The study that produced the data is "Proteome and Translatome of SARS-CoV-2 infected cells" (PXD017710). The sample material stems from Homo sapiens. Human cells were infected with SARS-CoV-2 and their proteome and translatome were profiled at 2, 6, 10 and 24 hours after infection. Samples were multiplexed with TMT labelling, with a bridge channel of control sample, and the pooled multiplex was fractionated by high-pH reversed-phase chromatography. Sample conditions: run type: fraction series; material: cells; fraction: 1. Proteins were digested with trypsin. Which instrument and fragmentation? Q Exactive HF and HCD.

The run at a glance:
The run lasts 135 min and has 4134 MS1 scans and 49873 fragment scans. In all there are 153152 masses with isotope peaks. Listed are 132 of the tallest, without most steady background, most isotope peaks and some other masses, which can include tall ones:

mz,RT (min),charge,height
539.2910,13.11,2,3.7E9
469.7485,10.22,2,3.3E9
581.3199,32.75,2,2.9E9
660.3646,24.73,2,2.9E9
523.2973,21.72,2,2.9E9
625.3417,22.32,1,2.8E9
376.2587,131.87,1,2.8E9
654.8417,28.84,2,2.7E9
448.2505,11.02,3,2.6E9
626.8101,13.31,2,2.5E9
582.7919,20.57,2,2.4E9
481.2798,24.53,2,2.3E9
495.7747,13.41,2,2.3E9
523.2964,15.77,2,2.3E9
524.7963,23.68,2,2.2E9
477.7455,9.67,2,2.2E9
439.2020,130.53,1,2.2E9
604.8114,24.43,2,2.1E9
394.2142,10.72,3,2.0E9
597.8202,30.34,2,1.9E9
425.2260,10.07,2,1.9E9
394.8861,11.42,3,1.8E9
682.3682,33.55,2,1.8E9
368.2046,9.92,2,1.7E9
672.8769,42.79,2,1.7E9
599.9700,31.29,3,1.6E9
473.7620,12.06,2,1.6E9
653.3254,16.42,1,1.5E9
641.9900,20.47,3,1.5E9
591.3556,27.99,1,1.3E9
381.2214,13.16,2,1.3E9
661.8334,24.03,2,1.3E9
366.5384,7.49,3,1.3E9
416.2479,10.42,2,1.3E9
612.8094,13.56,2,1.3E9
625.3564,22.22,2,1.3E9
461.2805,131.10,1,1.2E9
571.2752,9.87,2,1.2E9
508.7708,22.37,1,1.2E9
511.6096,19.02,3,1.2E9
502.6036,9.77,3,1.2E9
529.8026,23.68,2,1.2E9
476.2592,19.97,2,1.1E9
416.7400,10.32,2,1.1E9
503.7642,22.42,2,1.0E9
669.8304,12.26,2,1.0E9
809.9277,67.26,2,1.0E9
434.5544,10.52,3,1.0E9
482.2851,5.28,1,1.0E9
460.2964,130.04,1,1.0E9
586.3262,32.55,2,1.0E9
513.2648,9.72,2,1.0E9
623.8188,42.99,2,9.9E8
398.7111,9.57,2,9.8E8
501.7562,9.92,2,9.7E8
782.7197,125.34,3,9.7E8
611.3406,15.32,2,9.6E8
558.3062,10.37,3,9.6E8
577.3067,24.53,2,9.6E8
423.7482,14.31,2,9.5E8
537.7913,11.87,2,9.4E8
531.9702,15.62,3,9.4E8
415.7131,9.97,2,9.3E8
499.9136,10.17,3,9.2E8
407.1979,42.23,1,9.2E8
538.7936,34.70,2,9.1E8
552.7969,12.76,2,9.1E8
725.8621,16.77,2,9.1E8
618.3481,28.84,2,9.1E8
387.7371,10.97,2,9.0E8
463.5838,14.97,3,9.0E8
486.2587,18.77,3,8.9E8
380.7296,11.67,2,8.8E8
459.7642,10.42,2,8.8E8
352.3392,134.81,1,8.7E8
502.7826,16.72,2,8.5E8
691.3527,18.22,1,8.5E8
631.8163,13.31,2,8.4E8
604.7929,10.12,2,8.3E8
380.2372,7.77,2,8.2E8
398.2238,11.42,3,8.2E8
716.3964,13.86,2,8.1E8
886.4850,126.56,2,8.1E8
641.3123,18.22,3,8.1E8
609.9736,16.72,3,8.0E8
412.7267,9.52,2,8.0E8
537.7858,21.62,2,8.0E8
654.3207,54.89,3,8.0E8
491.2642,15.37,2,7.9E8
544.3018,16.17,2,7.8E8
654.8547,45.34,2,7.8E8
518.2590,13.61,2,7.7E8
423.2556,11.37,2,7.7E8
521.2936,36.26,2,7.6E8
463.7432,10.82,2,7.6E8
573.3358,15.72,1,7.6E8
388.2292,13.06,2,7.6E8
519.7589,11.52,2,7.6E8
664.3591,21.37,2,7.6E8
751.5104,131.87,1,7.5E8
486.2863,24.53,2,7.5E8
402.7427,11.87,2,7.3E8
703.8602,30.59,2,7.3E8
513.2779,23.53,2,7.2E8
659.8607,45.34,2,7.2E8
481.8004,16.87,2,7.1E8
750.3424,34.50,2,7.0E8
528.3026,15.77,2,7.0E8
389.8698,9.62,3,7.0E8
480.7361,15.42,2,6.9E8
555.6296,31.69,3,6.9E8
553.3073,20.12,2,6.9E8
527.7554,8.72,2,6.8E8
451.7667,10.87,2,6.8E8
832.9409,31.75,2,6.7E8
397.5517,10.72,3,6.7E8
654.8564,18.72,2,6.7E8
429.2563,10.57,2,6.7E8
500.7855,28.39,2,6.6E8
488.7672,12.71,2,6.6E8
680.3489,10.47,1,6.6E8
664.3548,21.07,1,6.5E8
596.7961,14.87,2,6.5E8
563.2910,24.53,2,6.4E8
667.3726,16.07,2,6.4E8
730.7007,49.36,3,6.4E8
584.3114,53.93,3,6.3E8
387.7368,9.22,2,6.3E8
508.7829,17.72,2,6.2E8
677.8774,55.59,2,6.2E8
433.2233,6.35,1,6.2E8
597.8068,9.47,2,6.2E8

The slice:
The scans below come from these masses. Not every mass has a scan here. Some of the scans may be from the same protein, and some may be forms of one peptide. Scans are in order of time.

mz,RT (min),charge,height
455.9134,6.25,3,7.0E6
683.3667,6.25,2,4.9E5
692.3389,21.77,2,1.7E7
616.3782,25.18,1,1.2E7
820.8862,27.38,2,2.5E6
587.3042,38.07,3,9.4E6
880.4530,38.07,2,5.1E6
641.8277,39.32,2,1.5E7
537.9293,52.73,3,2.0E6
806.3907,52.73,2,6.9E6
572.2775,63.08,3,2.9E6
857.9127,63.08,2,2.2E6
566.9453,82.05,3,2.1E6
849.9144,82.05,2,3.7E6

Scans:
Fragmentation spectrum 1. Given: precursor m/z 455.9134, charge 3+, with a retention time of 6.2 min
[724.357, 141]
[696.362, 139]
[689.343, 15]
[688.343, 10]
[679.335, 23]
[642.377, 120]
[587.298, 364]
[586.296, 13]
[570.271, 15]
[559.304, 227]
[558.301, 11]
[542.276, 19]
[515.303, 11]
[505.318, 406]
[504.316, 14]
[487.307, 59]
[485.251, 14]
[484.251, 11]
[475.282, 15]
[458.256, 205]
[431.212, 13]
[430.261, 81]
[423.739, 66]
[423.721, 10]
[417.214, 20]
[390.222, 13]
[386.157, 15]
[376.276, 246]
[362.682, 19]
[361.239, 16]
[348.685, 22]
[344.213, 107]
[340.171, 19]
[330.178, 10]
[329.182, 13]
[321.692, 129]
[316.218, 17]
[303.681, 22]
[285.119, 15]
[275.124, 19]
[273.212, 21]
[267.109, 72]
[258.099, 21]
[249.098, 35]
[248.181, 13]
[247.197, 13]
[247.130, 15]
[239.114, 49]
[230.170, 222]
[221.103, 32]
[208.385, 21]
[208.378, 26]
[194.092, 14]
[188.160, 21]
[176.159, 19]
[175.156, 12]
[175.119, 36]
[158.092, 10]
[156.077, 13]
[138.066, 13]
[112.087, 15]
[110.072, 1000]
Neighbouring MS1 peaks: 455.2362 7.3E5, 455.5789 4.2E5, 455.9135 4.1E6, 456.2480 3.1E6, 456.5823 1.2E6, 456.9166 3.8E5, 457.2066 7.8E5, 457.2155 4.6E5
First choice: [TMT6plex]-NNEHHEK[TMT6plex]
Certainty: high
Alternative assignments: none in contention
From: Inositol 1,4,5-trisphosphate-gated calcium channel ITPR3 (ITPR3, Q14573)
Fragment annotation:
[724.357, 141] = b4
[696.362, 139] = a4
[689.343, 15] = n/a
[688.343, 10] = n/a
[679.335, 23] = n/a
[642.377, 120] = y3
[587.298, 364] = b3
[586.296, 13] = n/a
[570.271, 15] = b3-NH3
[559.304, 227] = a3
[558.301, 11] = n/a
[542.276, 19] = n/a
[515.303, 11] = n/a
[505.318, 406] = y2
[504.316, 14] = n/a
[487.307, 59] = y2-H2O
[485.251, 14] = n/a
[484.251, 11] = n/a
[475.282, 15] = n/a
[458.256, 205] = b2
[431.212, 13] = b5²⁺
[430.261, 81] = a2
[423.739, 66] = n/a
[423.721, 10] = n/a
[417.214, 20] = n/a
[390.222, 13] = y4²⁺
[386.157, 15] = n/a
[376.276, 246] = y1
[362.682, 19] = b4²⁺
[361.239, 16] = n/a
[348.685, 22] = n/a
[344.213, 107] = b1
[340.171, 19] = n/a
[330.178, 10] = n/a
[329.182, 13] = n/a
[321.692, 129] = y3²⁺
[316.218, 17] = a1
[303.681, 22] = n/a
[285.119, 15] = n/a
[275.124, 19] = int HH
[273.212, 21] = n/a
[267.109, 72] = int EH
[258.099, 21] = n/a
[249.098, 35] = int EH-H2O
[248.181, 13] = n/a
[247.197, 13] = n/a
[247.130, 15] = int HH-CO
[239.114, 49] = int EH-CO
[230.170, 222] = whole tag
[221.103, 32] = n/a
[208.385, 21] = n/a
[208.378, 26] = n/a
[194.092, 14] = n/a
[188.160, 21] = n/a
[176.159, 19] = n/a
[175.156, 12] = n/a
[175.119, 36] = n/a
[158.092, 10] = n/a
[156.077, 13] = n/a
[138.066, 13] = n/a
[112.087, 15] = n/a
[110.072, 1000] = imm H

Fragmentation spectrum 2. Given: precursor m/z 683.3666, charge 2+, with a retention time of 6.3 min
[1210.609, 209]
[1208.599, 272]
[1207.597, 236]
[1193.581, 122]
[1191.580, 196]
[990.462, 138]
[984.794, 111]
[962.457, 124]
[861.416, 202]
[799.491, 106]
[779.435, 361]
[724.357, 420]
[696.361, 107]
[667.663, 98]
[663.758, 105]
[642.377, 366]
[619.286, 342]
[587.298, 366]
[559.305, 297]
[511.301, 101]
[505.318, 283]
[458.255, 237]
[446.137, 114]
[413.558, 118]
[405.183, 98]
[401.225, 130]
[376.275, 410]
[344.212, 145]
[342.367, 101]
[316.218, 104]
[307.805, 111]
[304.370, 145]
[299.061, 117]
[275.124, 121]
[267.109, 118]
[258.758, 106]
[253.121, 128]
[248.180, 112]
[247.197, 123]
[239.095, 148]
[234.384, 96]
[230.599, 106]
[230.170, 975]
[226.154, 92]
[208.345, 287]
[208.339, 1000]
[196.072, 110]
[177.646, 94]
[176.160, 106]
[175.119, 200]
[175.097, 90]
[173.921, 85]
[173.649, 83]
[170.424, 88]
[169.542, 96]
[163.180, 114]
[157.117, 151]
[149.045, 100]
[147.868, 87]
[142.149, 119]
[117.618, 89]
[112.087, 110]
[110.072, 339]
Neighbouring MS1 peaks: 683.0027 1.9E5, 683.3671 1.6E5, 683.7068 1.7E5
Same neutral mass as scan 1, at another charge and at about the same time. The peaks in common include that scan's b1, b2, b3, b4, y1, y2 and y3.
First choice: [TMT6plex]-NNEHHEK[TMT6plex]
Certainty: high
Alternative assignments: none in contention
From: Inositol 1,4,5-trisphosphate-gated calcium channel ITPR3 (ITPR3, Q14573)
Fragment annotation:
[1210.609, 209] = n/a
[1208.599, 272] = n/a
[1207.597, 236] = n/a
[1193.581, 122] = n/a
[1191.580, 196] = n/a
[990.462, 138] = b6
[984.794, 111] = n/a
[962.457, 124] = a6
[861.416, 202] = b5
[799.491, 106] = n/a
[779.435, 361] = y4
[724.357, 420] = b4
[696.361, 107] = a4
[667.663, 98] = n/a
[663.758, 105] = n/a
[642.377, 366] = y3
[619.286, 342] = n/a
[587.298, 366] = b3
[559.305, 297] = a3
[511.301, 101] = n/a
[505.318, 283] = y2
[458.255, 237] = b2
[446.137, 114] = n/a
[413.558, 118] = n/a
[405.183, 98] = n/a
[401.225, 130] = n/a
[376.275, 410] = y1
[344.212, 145] = b1
[342.367, 101] = n/a
[316.218, 104] = a1
[307.805, 111] = n/a
[304.370, 145] = n/a
[299.061, 117] = n/a
[275.124, 121] = n/a
[267.109, 118] = n/a
[258.758, 106] = n/a
[253.121, 128] = n/a
[248.180, 112] = n/a
[247.197, 123] = n/a
[239.095, 148] = n/a
[234.384, 96] = n/a
[230.599, 106] = n/a
[230.170, 975] = whole tag
[226.154, 92] = n/a
[208.345, 287] = n/a
[208.339, 1000] = n/a
[196.072, 110] = n/a
[177.646, 94] = n/a
[176.160, 106] = n/a
[175.119, 200] = n/a
[175.097, 90] = n/a
[173.921, 85] = n/a
[173.649, 83] = n/a
[170.424, 88] = n/a
[169.542, 96] = n/a
[163.180, 114] = n/a
[157.117, 151] = n/a
[149.045, 100] = n/a
[147.868, 87] = n/a
[142.149, 119] = n/a
[117.618, 89] = n/a
[112.087, 110] = n/a
[110.072, 339] = imm H

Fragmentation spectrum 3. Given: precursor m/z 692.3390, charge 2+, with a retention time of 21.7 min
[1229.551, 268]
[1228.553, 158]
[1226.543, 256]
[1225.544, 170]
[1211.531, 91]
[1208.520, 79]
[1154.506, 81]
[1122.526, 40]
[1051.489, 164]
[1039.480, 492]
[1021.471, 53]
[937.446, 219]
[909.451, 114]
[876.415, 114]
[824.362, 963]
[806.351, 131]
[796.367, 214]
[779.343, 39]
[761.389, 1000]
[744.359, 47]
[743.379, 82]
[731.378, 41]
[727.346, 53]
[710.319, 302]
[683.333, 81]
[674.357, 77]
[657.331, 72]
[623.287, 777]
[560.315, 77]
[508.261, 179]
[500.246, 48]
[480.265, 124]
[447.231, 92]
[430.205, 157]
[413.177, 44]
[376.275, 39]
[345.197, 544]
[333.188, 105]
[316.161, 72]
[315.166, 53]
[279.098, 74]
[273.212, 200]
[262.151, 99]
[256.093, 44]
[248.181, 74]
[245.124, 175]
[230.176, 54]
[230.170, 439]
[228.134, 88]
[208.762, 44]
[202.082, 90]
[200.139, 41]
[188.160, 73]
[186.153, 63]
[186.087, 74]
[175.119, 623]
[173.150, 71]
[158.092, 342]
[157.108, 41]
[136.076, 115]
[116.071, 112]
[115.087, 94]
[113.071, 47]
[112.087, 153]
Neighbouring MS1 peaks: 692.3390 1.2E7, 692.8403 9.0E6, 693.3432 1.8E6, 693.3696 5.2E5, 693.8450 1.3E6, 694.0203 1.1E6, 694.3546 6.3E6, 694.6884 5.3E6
First choice: [TMT6plex]-DYDSNLNASR
Certainty: high
Alternative assignments: none in contention
From: Inositol 1,4,5-trisphosphate-gated calcium channel ITPR3 (ITPR3, Q14573)
Fragment annotation:
[1229.551, 268] = n/a
[1228.553, 158] = n/a
[1226.543, 256] = n/a
[1225.544, 170] = n/a
[1211.531, 91] = n/a
[1208.520, 79] = n/a
[1154.506, 81] = n/a
[1122.526, 40] = b8
[1051.489, 164] = b7
[1039.480, 492] = y9
[1021.471, 53] = y9-H2O
[937.446, 219] = b6
[909.451, 114] = a6
[876.415, 114] = y8
[824.362, 963] = b5
[806.351, 131] = b5-H2O
[796.367, 214] = a5
[779.343, 39] = n/a
[761.389, 1000] = y7
[744.359, 47] = y7-NH3
[743.379, 82] = y7-H2O
[731.378, 41] = n/a
[727.346, 53] = n/a
[710.319, 302] = b4
[683.333, 81] = parent-H2O²⁺
[674.357, 77] = y6
[657.331, 72] = y6-NH3
[623.287, 777] = b3
[560.315, 77] = y5
[508.261, 179] = b2
[500.246, 48] = n/a
[480.265, 124] = a2
[447.231, 92] = y4
[430.205, 157] = y4-NH3
[413.177, 44] = n/a
[376.275, 39] = n/a
[345.197, 544] = b1
[333.188, 105] = y3
[316.161, 72] = y3-NH3
[315.166, 53] = int SNL
[279.098, 74] = int YD
[273.212, 200] = n/a
[262.151, 99] = y2
[256.093, 44] = n/a
[248.181, 74] = n/a
[245.124, 175] = y2-NH3
[230.176, 54] = n/a
[230.170, 439] = whole tag
[228.134, 88] = int NL
[208.762, 44] = n/a
[202.082, 90] = int SN
[200.139, 41] = int NL-CO
[188.160, 73] = n/a
[186.153, 63] = n/a
[186.087, 74] = int NA
[175.119, 623] = y1
[173.150, 71] = n/a
[158.092, 342] = y1-NH3
[157.108, 41] = y1-H2O
[136.076, 115] = imm Y
[116.071, 112] = n/a
[115.087, 94] = n/a
[113.071, 47] = n/a
[112.087, 153] = imm R-NH3

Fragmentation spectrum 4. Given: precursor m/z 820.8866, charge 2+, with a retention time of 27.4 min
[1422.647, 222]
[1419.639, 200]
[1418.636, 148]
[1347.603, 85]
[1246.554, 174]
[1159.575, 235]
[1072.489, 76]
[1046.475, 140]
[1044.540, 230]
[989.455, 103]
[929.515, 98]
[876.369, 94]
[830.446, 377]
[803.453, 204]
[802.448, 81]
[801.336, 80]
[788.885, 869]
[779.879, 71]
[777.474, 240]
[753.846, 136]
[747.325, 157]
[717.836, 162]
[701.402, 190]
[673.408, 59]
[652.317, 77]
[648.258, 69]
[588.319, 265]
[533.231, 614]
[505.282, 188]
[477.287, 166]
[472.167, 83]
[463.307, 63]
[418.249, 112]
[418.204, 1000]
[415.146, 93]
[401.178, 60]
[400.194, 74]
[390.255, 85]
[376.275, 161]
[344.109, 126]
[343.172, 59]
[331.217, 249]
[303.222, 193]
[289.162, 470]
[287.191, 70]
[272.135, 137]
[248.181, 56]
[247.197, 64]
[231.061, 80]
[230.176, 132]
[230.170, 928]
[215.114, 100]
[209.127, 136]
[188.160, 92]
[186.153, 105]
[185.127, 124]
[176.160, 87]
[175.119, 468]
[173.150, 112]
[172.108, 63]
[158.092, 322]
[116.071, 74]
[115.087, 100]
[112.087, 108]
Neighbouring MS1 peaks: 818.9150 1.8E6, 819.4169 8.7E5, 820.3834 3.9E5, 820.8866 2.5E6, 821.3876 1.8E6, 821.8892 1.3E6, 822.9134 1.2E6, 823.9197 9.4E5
First choice: [TMT6plex]-TSSM[Oxidation]LEVDDEGGR
Certainty: high
Alternative assignments: none in contention
From: Inositol 1,4,5-trisphosphate-gated calcium channel ITPR3 (ITPR3, Q14573)
Fragment annotation:
[1422.647, 222] = n/a
[1419.639, 200] = n/a
[1418.636, 148] = n/a
[1347.603, 85] = n/a
[1246.554, 174] = y12-CH4SO
[1159.575, 235] = b9-CH4SO
[1072.489, 76] = y10-CH4SO
[1046.475, 140] = n/a
[1044.540, 230] = b8-CH4SO
[989.455, 103] = y9
[929.515, 98] = b7-CH4SO
[876.369, 94] = y8
[830.446, 377] = b6-CH4SO
[803.453, 204] = n/a
[802.448, 81] = n/a
[801.336, 80] = n/a
[788.885, 869] = parent-CH4SO²⁺
[779.879, 71] = n/a
[777.474, 240] = n/a
[753.846, 136] = n/a
[747.325, 157] = y7
[717.836, 162] = n/a
[701.402, 190] = b5-CH4SO
[673.408, 59] = n/a
[652.317, 77] = b4
[648.258, 69] = y6
[588.319, 265] = b4-CH4SO
[533.231, 614] = y5
[505.282, 188] = b3
[477.287, 166] = a3
[472.167, 83] = n/a
[463.307, 63] = n/a
[418.249, 112] = b2
[418.204, 1000] = y4
[415.146, 93] = n/a
[401.178, 60] = y4-NH3
[400.194, 74] = y4-H2O
[390.255, 85] = a2
[376.275, 161] = n/a
[344.109, 126] = n/a
[343.172, 59] = n/a
[331.217, 249] = b1
[303.222, 193] = a1
[289.162, 470] = y3
[287.191, 70] = n/a
[272.135, 137] = y3-NH3
[248.181, 56] = n/a
[247.197, 64] = n/a
[231.061, 80] = n/a
[230.176, 132] = n/a
[230.170, 928] = whole tag
[215.114, 100] = y2-NH3
[209.127, 136] = n/a
[188.160, 92] = n/a
[186.153, 105] = n/a
[185.127, 124] = n/a
[176.160, 87] = n/a
[175.119, 468] = y1
[173.150, 112] = n/a
[172.108, 63] = n/a
[158.092, 322] = y1-NH3
[116.071, 74] = n/a
[115.087, 100] = n/a
[112.087, 108] = imm R-NH3

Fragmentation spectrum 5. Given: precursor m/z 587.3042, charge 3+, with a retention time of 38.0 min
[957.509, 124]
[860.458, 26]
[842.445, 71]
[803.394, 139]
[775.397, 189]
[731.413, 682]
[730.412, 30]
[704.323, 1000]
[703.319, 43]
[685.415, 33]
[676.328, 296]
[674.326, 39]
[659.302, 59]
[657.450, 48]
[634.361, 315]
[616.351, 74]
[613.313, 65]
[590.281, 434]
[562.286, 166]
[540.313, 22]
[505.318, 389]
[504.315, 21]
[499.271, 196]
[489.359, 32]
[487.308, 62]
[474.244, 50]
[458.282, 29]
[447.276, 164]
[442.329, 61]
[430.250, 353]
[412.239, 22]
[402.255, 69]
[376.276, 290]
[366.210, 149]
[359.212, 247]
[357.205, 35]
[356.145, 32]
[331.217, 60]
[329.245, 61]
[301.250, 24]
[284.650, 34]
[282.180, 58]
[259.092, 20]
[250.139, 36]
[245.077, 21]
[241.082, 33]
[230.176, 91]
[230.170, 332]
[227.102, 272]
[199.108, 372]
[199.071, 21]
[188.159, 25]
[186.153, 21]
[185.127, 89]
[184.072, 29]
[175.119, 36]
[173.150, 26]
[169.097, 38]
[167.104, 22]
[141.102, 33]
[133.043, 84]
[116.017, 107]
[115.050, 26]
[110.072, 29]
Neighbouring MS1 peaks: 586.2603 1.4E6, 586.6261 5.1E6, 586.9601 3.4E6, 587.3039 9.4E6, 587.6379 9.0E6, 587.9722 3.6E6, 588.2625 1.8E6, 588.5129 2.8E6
First choice: [TMT6plex]-EAC[Carbamidomethyl]NVPEPEEK[TMT6plex]
Certainty: high
Alternative assignments: none in contention
From: Ras GTPase-activating-like protein IQGAP2 (IQGAP2, Q13576)
Fragment annotation:
[957.509, 124] = y6
[860.458, 26] = y5
[842.445, 71] = y5-H2O
[803.394, 139] = b5
[775.397, 189] = a5
[731.413, 682] = y4
[730.412, 30] = n/a
[704.323, 1000] = b4
[703.319, 43] = n/a
[685.415, 33] = n/a
[676.328, 296] = a4
[674.326, 39] = n/a
[659.302, 59] = n/a
[657.450, 48] = n/a
[634.361, 315] = y3
[616.351, 74] = y3-H2O
[613.313, 65] = n/a
[590.281, 434] = b3
[562.286, 166] = a3
[540.313, 22] = n/a
[505.318, 389] = y2
[504.315, 21] = n/a
[499.271, 196] = n/a
[489.359, 32] = n/a
[487.308, 62] = y2-H2O
[474.244, 50] = n/a
[458.282, 29] = n/a
[447.276, 164] = n/a
[442.329, 61] = n/a
[430.250, 353] = b2
[412.239, 22] = b2-H2O
[402.255, 69] = a2
[376.276, 290] = y1
[366.210, 149] = y4²⁺
[359.212, 247] = b1
[357.205, 35] = y4-H2O²⁺
[356.145, 32] = int EPE
[331.217, 60] = a1
[329.245, 61] = n/a
[301.250, 24] = n/a
[284.650, 34] = n/a
[282.180, 58] = n/a
[259.092, 20] = int EE
[250.139, 36] = n/a
[245.077, 21] = n/a
[241.082, 33] = int EE-H2O
[230.176, 91] = n/a
[230.170, 332] = whole tag
[227.102, 272] = int PE
[199.108, 372] = int PE-CO
[199.071, 21] = n/a
[188.159, 25] = n/a
[186.153, 21] = n/a
[185.127, 89] = n/a
[184.072, 29] = n/a
[175.119, 36] = n/a
[173.150, 26] = n/a
[169.097, 38] = n/a
[167.104, 22] = n/a
[141.102, 33] = n/a
[133.043, 84] = imm C(cam)
[116.017, 107] = n/a
[115.050, 26] = n/a
[110.072, 29] = n/a

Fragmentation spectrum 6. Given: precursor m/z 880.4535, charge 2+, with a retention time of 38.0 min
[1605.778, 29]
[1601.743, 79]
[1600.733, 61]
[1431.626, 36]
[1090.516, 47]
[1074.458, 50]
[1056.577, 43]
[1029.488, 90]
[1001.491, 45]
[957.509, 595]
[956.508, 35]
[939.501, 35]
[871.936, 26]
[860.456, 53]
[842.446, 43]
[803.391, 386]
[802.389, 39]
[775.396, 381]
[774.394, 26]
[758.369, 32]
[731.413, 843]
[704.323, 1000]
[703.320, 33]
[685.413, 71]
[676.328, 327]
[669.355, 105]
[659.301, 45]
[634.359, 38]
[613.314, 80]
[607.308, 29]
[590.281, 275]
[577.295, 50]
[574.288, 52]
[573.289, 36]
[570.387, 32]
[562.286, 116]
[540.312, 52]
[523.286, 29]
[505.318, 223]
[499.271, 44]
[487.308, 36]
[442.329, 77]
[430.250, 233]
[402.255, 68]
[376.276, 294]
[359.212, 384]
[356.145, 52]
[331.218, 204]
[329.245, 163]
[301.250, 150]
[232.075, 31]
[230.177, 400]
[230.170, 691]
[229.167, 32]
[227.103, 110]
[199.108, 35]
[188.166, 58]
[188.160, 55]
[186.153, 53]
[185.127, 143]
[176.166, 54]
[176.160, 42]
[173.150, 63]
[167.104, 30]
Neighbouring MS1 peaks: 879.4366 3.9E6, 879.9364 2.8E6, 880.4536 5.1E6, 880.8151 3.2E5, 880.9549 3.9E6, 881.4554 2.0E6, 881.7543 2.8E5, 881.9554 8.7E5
The same neutral mass as scan 5, at another charge and at about the same time. The peaks in common include that scan's b4, b5, y1, y2, y3, y4, y5 and y6.
First choice: [TMT6plex]-EAC[Carbamidomethyl]NVPEPEEK[TMT6plex]
Certainty: high
Alternative assignments: none in contention
From: Ras GTPase-activating-like protein IQGAP2 (IQGAP2, Q13576)
Fragment annotation:
[1605.778, 29] = n/a
[1601.743, 79] = n/a
[1600.733, 61] = n/a
[1431.626, 36] = n/a
[1090.516, 47] = n/a
[1074.458, 50] = n/a
[1056.577, 43] = y7
[1029.488, 90] = b7
[1001.491, 45] = a7
[957.509, 595] = y6
[956.508, 35] = n/a
[939.501, 35] = y6-H2O
[871.936, 26] = parent-NH3²⁺
[860.456, 53] = y5
[842.446, 43] = y5-H2O
[803.391, 386] = b5
[802.389, 39] = n/a
[775.396, 381] = a5
[774.394, 26] = n/a
[758.369, 32] = n/a
[731.413, 843] = y4
[704.323, 1000] = b4
[703.320, 33] = n/a
[685.413, 71] = n/a
[676.328, 327] = a4
[669.355, 105] = n/a
[659.301, 45] = n/a
[634.359, 38] = y3
[613.314, 80] = n/a
[607.308, 29] = n/a
[590.281, 275] = b3
[577.295, 50] = y8-NH3²⁺
[574.288, 52] = n/a
[573.289, 36] = n/a
[570.387, 32] = n/a
[562.286, 116] = a3
[540.312, 52] = n/a
[523.286, 29] = n/a
[505.318, 223] = y2
[499.271, 44] = n/a
[487.308, 36] = y2-H2O
[442.329, 77] = n/a
[430.250, 233] = b2
[402.255, 68] = a2
[376.276, 294] = y1
[359.212, 384] = b1
[356.145, 52] = int EPE
[331.218, 204] = a1
[329.245, 163] = n/a
[301.250, 150] = n/a
[232.075, 31] = int AC[Carbamidomethyl]
[230.177, 400] = n/a
[230.170, 691] = whole tag
[229.167, 32] = n/a
[227.103, 110] = int PE
[199.108, 35] = int PE-CO
[188.166, 58] = n/a
[188.160, 55] = n/a
[186.153, 53] = n/a
[185.127, 143] = n/a
[176.166, 54] = n/a
[176.160, 42] = n/a
[173.150, 63] = n/a
[167.104, 30] = n/a

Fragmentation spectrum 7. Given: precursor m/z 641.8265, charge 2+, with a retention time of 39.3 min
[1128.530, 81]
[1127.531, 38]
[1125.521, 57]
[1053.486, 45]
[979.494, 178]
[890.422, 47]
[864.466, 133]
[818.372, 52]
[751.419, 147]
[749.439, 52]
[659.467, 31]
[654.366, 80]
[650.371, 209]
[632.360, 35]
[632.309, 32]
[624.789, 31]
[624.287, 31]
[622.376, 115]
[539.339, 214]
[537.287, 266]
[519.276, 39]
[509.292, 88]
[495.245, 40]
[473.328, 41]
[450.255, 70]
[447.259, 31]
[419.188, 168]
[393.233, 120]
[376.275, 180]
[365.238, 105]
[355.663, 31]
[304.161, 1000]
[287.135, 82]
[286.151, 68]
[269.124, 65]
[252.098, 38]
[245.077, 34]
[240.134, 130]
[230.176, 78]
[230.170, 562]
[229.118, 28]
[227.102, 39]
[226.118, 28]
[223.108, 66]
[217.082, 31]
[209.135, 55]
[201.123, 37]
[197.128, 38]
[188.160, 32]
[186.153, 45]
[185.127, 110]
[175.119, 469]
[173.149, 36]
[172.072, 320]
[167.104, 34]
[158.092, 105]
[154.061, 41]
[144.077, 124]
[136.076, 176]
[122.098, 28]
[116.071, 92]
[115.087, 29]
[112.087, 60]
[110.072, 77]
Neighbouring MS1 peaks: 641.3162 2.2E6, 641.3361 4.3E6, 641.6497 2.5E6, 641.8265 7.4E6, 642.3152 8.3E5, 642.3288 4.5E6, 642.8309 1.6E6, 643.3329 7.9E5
First choice: [TMT6plex]-YGSIVDDER
Certainty: high
Alternative assignments: none in contention
From: Ras GTPase-activating-like protein IQGAP2 (IQGAP2, Q13576)
Fragment annotation:
[1128.530, 81] = n/a
[1127.531, 38] = n/a
[1125.521, 57] = n/a
[1053.486, 45] = n/a
[979.494, 178] = b7
[890.422, 47] = y8
[864.466, 133] = b6
[818.372, 52] = n/a
[751.419, 147] = n/a
[749.439, 52] = b5
[659.467, 31] = n/a
[654.366, 80] = n/a
[650.371, 209] = b4
[632.360, 35] = b4-H2O
[632.309, 32] = n/a
[624.789, 31] = n/a
[624.287, 31] = n/a
[622.376, 115] = a4
[539.339, 214] = n/a
[537.287, 266] = b3
[519.276, 39] = b3-H2O
[509.292, 88] = a3
[495.245, 40] = n/a
[473.328, 41] = n/a
[450.255, 70] = b2
[447.259, 31] = n/a
[419.188, 168] = y3
[393.233, 120] = b1
[376.275, 180] = n/a
[365.238, 105] = a1
[355.663, 31] = n/a
[304.161, 1000] = y2
[287.135, 82] = y2-NH3
[286.151, 68] = y2-H2O
[269.124, 65] = n/a
[252.098, 38] = n/a
[245.077, 34] = int DE
[240.134, 130] = n/a
[230.176, 78] = n/a
[230.170, 562] = whole tag
[229.118, 28] = n/a
[227.102, 39] = n/a
[226.118, 28] = n/a
[223.108, 66] = n/a
[217.082, 31] = int DE-CO
[209.135, 55] = n/a
[201.123, 37] = int SI
[197.128, 38] = n/a
[188.160, 32] = n/a
[186.153, 45] = n/a
[185.127, 110] = n/a
[175.119, 469] = y1
[173.149, 36] = n/a
[172.072, 320] = n/a
[167.104, 34] = n/a
[158.092, 105] = y1-NH3
[154.061, 41] = n/a
[144.077, 124] = n/a
[136.076, 176] = imm Y
[122.098, 28] = n/a
[116.071, 92] = n/a
[115.087, 29] = n/a
[112.087, 60] = imm R-NH3
[110.072, 77] = n/a

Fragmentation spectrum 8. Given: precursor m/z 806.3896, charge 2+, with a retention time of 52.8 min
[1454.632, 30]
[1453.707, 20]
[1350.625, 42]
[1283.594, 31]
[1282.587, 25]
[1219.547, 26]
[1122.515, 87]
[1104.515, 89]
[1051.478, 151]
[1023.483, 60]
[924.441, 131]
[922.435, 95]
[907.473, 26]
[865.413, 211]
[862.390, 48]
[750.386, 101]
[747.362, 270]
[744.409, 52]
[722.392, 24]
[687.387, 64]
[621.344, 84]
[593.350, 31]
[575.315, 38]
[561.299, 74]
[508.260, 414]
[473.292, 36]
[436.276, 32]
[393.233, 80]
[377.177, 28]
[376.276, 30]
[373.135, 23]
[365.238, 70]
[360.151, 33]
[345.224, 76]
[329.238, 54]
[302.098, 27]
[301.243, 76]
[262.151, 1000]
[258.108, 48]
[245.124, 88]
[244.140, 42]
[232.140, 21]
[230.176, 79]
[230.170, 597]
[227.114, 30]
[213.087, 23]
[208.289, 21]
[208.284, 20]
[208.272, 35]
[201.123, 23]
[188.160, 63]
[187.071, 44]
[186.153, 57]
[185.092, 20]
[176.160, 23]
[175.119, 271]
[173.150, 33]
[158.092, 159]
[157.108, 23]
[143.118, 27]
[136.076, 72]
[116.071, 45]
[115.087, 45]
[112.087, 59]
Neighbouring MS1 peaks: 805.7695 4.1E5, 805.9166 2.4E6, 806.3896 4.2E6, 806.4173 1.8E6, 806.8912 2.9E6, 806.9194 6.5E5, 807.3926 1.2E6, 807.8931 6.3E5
First choice: [TMT6plex]-YDIEDGEAIDSR
Certainty: high
Alternative assignments: none in contention
From: Ras GTPase-activating-like protein IQGAP2 (IQGAP2, Q13576)
Fragment annotation:
[1454.632, 30] = n/a
[1453.707, 20] = n/a
[1350.625, 42] = b10
[1283.594, 31] = n/a
[1282.587, 25] = n/a
[1219.547, 26] = y11
[1122.515, 87] = b8
[1104.515, 89] = y10
[1051.478, 151] = b7
[1023.483, 60] = a7
[924.441, 131] = n/a
[922.435, 95] = b6
[907.473, 26] = n/a
[865.413, 211] = b5
[862.390, 48] = y8
[750.386, 101] = b4
[747.362, 270] = y7
[744.409, 52] = n/a
[722.392, 24] = a4
[687.387, 64] = n/a
[621.344, 84] = b3
[593.350, 31] = a3
[575.315, 38] = n/a
[561.299, 74] = y5
[508.260, 414] = b2
[473.292, 36] = n/a
[436.276, 32] = n/a
[393.233, 80] = b1
[377.177, 28] = y3
[376.276, 30] = n/a
[373.135, 23] = int DGEA
[365.238, 70] = a1
[360.151, 33] = y3-NH3
[345.224, 76] = n/a
[329.238, 54] = n/a
[302.098, 27] = int EDG
[301.243, 76] = n/a
[262.151, 1000] = y2
[258.108, 48] = int GEA
[245.124, 88] = y2-NH3
[244.140, 42] = y2-H2O
[232.140, 21] = n/a
[230.176, 79] = n/a
[230.170, 597] = whole tag
[227.114, 30] = n/a
[213.087, 23] = n/a
[208.289, 21] = n/a
[208.284, 20] = n/a
[208.272, 35] = n/a
[201.123, 23] = n/a
[188.160, 63] = n/a
[187.071, 44] = int GE
[186.153, 57] = n/a
[185.092, 20] = n/a
[176.160, 23] = n/a
[175.119, 271] = y1
[173.150, 33] = n/a
[158.092, 159] = y1-NH3
[157.108, 23] = y1-H2O
[143.118, 27] = n/a
[136.076, 72] = imm Y
[116.071, 45] = n/a
[115.087, 45] = n/a
[112.087, 59] = imm R-NH3
Probable second peptide in the scan: [TMT6plex]-VSGVDGYETEGIR [z=2] - y3 345.224, b3 473.292, y5 575.315, b5 687.387, b6 744.409, b7 907.473, y8 924.441, y12 1282.587

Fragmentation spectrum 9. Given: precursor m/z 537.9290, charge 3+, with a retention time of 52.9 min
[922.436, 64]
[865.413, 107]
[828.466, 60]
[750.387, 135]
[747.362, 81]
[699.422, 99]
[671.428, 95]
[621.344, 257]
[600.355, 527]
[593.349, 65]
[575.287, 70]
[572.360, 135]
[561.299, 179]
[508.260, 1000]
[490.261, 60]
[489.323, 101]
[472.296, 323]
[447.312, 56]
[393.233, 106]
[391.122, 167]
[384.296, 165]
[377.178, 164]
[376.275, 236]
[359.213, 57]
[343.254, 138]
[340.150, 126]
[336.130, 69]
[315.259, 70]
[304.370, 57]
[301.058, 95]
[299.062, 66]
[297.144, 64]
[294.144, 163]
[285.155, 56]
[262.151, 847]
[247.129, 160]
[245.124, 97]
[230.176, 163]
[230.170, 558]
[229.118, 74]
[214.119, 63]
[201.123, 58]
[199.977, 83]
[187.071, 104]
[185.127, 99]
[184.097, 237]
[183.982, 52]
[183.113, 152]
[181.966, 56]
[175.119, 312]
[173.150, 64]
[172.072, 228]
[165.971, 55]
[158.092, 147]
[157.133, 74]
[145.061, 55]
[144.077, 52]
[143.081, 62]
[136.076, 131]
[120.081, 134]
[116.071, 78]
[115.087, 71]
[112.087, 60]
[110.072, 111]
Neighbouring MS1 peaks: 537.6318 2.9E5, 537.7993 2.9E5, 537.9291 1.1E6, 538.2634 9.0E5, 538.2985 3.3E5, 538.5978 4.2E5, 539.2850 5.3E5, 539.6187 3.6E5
The same neutral mass as scan 8, in a different charge state and at about the same time. Recurring here: that scan's b4, b5, b6, y1, y2, y3, y5 and y7.
First choice: [TMT6plex]-YDIEDGEAIDSR
Certainty: high
Alternative assignments: none in contention
From: Ras GTPase-activating-like protein IQGAP2 (IQGAP2, Q13576)
Fragment annotation:
[922.436, 64] = b6
[865.413, 107] = b5
[828.466, 60] = n/a
[750.387, 135] = b4
[747.362, 81] = y7
[699.422, 99] = n/a
[671.428, 95] = n/a
[621.344, 257] = b3
[600.355, 527] = n/a
[593.349, 65] = a3
[575.287, 70] = n/a
[572.360, 135] = n/a
[561.299, 179] = y5
[508.260, 1000] = b2
[490.261, 60] = y4
[489.323, 101] = n/a
[472.296, 323] = n/a
[447.312, 56] = n/a
[393.233, 106] = b1
[391.122, 167] = n/a
[384.296, 165] = n/a
[377.178, 164] = y3
[376.275, 236] = n/a
[359.213, 57] = n/a
[343.254, 138] = n/a
[340.150, 126] = n/a
[336.130, 69] = n/a
[315.259, 70] = n/a
[304.370, 57] = n/a
[301.058, 95] = n/a
[299.062, 66] = n/a
[297.144, 64] = n/a
[294.144, 163] = n/a
[285.155, 56] = n/a
[262.151, 847] = y2
[247.129, 160] = n/a
[245.124, 97] = y2-NH3
[230.176, 163] = n/a
[230.170, 558] = whole tag
[229.118, 74] = n/a
[214.119, 63] = n/a
[201.123, 58] = n/a
[199.977, 83] = n/a
[187.071, 104] = n/a
[185.127, 99] = n/a
[184.097, 237] = n/a
[183.982, 52] = n/a
[183.113, 152] = n/a
[181.966, 56] = n/a
[175.119, 312] = y1
[173.150, 64] = n/a
[172.072, 228] = n/a
[165.971, 55] = n/a
[158.092, 147] = y1-NH3
[157.133, 74] = n/a
[145.061, 55] = n/a
[144.077, 52] = n/a
[143.081, 62] = n/a
[136.076, 131] = imm Y
[120.081, 134] = n/a
[116.071, 78] = n/a
[115.087, 71] = n/a
[112.087, 60] = imm R-NH3
[110.072, 111] = n/a

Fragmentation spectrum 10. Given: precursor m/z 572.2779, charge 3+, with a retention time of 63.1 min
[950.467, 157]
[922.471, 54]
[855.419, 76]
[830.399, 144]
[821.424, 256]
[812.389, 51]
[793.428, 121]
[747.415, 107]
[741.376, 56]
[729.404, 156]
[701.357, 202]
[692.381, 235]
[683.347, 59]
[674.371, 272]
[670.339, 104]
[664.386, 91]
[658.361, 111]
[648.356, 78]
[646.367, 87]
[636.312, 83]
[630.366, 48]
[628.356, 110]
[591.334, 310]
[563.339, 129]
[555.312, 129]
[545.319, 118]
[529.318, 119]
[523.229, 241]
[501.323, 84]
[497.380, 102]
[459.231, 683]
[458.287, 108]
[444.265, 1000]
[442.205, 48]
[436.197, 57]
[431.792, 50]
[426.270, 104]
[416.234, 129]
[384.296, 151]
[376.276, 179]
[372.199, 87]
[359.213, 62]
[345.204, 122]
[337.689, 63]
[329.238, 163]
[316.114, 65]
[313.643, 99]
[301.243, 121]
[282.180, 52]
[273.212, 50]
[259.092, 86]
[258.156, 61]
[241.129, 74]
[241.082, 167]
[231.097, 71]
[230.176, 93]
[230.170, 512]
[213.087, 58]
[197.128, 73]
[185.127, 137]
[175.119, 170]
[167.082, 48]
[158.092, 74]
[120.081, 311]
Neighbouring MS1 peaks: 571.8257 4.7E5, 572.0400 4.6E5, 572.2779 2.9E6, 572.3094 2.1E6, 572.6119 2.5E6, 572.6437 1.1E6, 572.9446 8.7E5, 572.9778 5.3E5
First choice: [TMT6plex]-VDFTEEEISNM[Oxidation]R
Certainty: high
Alternative assignments: none in contention
From: Ras GTPase-activating-like protein IQGAP2 (IQGAP2, Q13576)
Fragment annotation:
[950.467, 157] = b6
[922.471, 54] = a6
[855.419, 76] = n/a
[830.399, 144] = y7-CH4SO
[821.424, 256] = b5
[812.389, 51] = n/a
[793.428, 121] = a5
[747.415, 107] = n/a
[741.376, 56] = n/a
[729.404, 156] = n/a
[701.357, 202] = y6-CH4SO
[692.381, 235] = b4
[683.347, 59] = n/a
[674.371, 272] = b4-H2O
[670.339, 104] = n/a
[664.386, 91] = a4
[658.361, 111] = n/a
[648.356, 78] = n/a
[646.367, 87] = n/a
[636.312, 83] = y5
[630.366, 48] = n/a
[628.356, 110] = n/a
[591.334, 310] = b3
[563.339, 129] = a3
[555.312, 129] = n/a
[545.319, 118] = n/a
[529.318, 119] = n/a
[523.229, 241] = y4
[501.323, 84] = n/a
[497.380, 102] = n/a
[459.231, 683] = y4-CH4SO
[458.287, 108] = n/a
[444.265, 1000] = b2
[442.205, 48] = n/a
[436.197, 57] = y3
[431.792, 50] = n/a
[426.270, 104] = n/a
[416.234, 129] = n/a
[384.296, 151] = n/a
[376.276, 179] = n/a
[372.199, 87] = y3-CH4SO
[359.213, 62] = n/a
[345.204, 122] = n/a
[337.689, 63] = n/a
[329.238, 163] = b1
[316.114, 65] = n/a
[313.643, 99] = n/a
[301.243, 121] = a1
[282.180, 52] = n/a
[273.212, 50] = n/a
[259.092, 86] = n/a
[258.156, 61] = y2-CH4SO
[241.129, 74] = n/a
[241.082, 167] = n/a
[231.097, 71] = n/a
[230.176, 93] = n/a
[230.170, 512] = whole tag
[213.087, 58] = n/a
[197.128, 73] = n/a
[185.127, 137] = n/a
[175.119, 170] = y1
[167.082, 48] = n/a
[158.092, 74] = y1-NH3
[120.081, 311] = imm F

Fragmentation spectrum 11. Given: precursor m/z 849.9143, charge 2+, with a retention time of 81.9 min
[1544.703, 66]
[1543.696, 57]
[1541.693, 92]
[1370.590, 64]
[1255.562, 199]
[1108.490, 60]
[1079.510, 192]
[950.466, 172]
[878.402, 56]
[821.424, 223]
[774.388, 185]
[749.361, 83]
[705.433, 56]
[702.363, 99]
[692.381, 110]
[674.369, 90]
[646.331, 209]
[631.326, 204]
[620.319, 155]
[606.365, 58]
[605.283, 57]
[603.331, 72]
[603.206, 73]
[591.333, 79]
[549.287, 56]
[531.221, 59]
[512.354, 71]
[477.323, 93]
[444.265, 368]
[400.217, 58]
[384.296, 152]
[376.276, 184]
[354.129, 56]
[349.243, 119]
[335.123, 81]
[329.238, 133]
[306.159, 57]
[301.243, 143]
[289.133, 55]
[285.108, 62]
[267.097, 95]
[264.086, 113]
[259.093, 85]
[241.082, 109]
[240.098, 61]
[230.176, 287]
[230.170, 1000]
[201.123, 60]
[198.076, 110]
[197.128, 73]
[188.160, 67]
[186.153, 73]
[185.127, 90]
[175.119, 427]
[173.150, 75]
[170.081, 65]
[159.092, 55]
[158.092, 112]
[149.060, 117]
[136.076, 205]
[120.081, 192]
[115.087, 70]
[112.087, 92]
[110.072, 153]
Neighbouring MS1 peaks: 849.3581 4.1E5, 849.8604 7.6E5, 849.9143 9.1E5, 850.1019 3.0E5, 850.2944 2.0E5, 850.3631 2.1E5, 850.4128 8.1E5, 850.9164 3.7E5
Against scan 10, the neutral mass is about 16.00 Da lighter. Shared peaks include that scan's b1, b2, b3, b4, b5, b6 and y1. Moved by the same mass: scan 10's y5 to 620.319.
First choice: [TMT6plex]-VDFTEEEISNMR
Certainty: high
Alternative assignments: none in contention
From: Ras GTPase-activating-like protein IQGAP2 (IQGAP2, Q13576)
Fragment annotation:
[1544.703, 66] = n/a
[1543.696, 57] = n/a
[1541.693, 92] = n/a
[1370.590, 64] = y11
[1255.562, 199] = y10
[1108.490, 60] = y9
[1079.510, 192] = b7
[950.466, 172] = b6
[878.402, 56] = y7
[821.424, 223] = b5
[774.388, 185] = n/a
[749.361, 83] = y6
[705.433, 56] = n/a
[702.363, 99] = n/a
[692.381, 110] = b4
[674.369, 90] = b4-H2O
[646.331, 209] = n/a
[631.326, 204] = n/a
[620.319, 155] = y5
[606.365, 58] = n/a
[605.283, 57] = n/a
[603.331, 72] = n/a
[603.206, 73] = n/a
[591.333, 79] = b3
[549.287, 56] = n/a
[531.221, 59] = n/a
[512.354, 71] = n/a
[477.323, 93] = n/a
[444.265, 368] = b2
[400.217, 58] = n/a
[384.296, 152] = n/a
[376.276, 184] = n/a
[354.129, 56] = n/a
[349.243, 119] = n/a
[335.123, 81] = n/a
[329.238, 133] = b1
[306.159, 57] = y2
[301.243, 143] = a1
[289.133, 55] = y2-NH3
[285.108, 62] = n/a
[267.097, 95] = n/a
[264.086, 113] = n/a
[259.093, 85] = n/a
[241.082, 109] = n/a
[240.098, 61] = n/a
[230.176, 287] = n/a
[230.170, 1000] = whole tag
[201.123, 60] = n/a
[198.076, 110] = n/a
[197.128, 73] = n/a
[188.160, 67] = n/a
[186.153, 73] = n/a
[185.127, 90] = n/a
[175.119, 427] = y1
[173.150, 75] = n/a
[170.081, 65] = n/a
[159.092, 55] = n/a
[158.092, 112] = y1-NH3
[149.060, 117] = n/a
[136.076, 205] = n/a
[120.081, 192] = imm F
[115.087, 70] = n/a
[112.087, 92] = imm R-NH3
[110.072, 153] = n/a

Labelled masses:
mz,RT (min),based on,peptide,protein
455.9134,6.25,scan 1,[TMT6plex]-NNEHHEK[TMT6plex],ITPR3
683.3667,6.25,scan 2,[TMT6plex]-NNEHHEK[TMT6plex],ITPR3
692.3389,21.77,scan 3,[TMT6plex]-DYDSNLNASR,ITPR3
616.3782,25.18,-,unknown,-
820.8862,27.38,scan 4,[TMT6plex]-TSSM[Oxidation]LEVDDEGGR,ITPR3
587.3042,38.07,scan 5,[TMT6plex]-EAC[Carbamidomethyl]NVPEPEEK[TMT6plex],IQGAP2
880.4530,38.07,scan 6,[TMT6plex]-EAC[Carbamidomethyl]NVPEPEEK[TMT6plex],IQGAP2
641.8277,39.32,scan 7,[TMT6plex]-YGSIVDDER,IQGAP2
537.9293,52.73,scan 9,[TMT6plex]-YDIEDGEAIDSR,IQGAP2
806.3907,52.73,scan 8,[TMT6plex]-YDIEDGEAIDSR,IQGAP2
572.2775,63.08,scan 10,[TMT6plex]-VDFTEEEISNM[Oxidation]R,IQGAP2
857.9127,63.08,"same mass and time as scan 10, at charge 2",[TMT6plex]-VDFTEEEISNM[Oxidation]R,IQGAP2
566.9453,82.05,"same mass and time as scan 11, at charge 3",[TMT6plex]-VDFTEEEISNMR,IQGAP2
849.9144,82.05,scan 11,[TMT6plex]-VDFTEEEISNMR,IQGAP2

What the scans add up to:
- Scans 1, 2, 3 and 4: 3 peptides of Inositol 1,4,5-trisphosphate-gated calcium channel ITPR3 (ITPR3, Q14573). These scans cover residues 700-706, 814-823 and 1041-1053 of its 2671 residues.
- Scans 5, 6, 7, 8, 9, 10 and 11: 4 peptides of Ras GTPase-activating-like protein IQGAP2 (IQGAP2, Q13576). These scans cover residues 14-22, 172-183, 1181-1191 and 1286-1297 of its 1575 residues.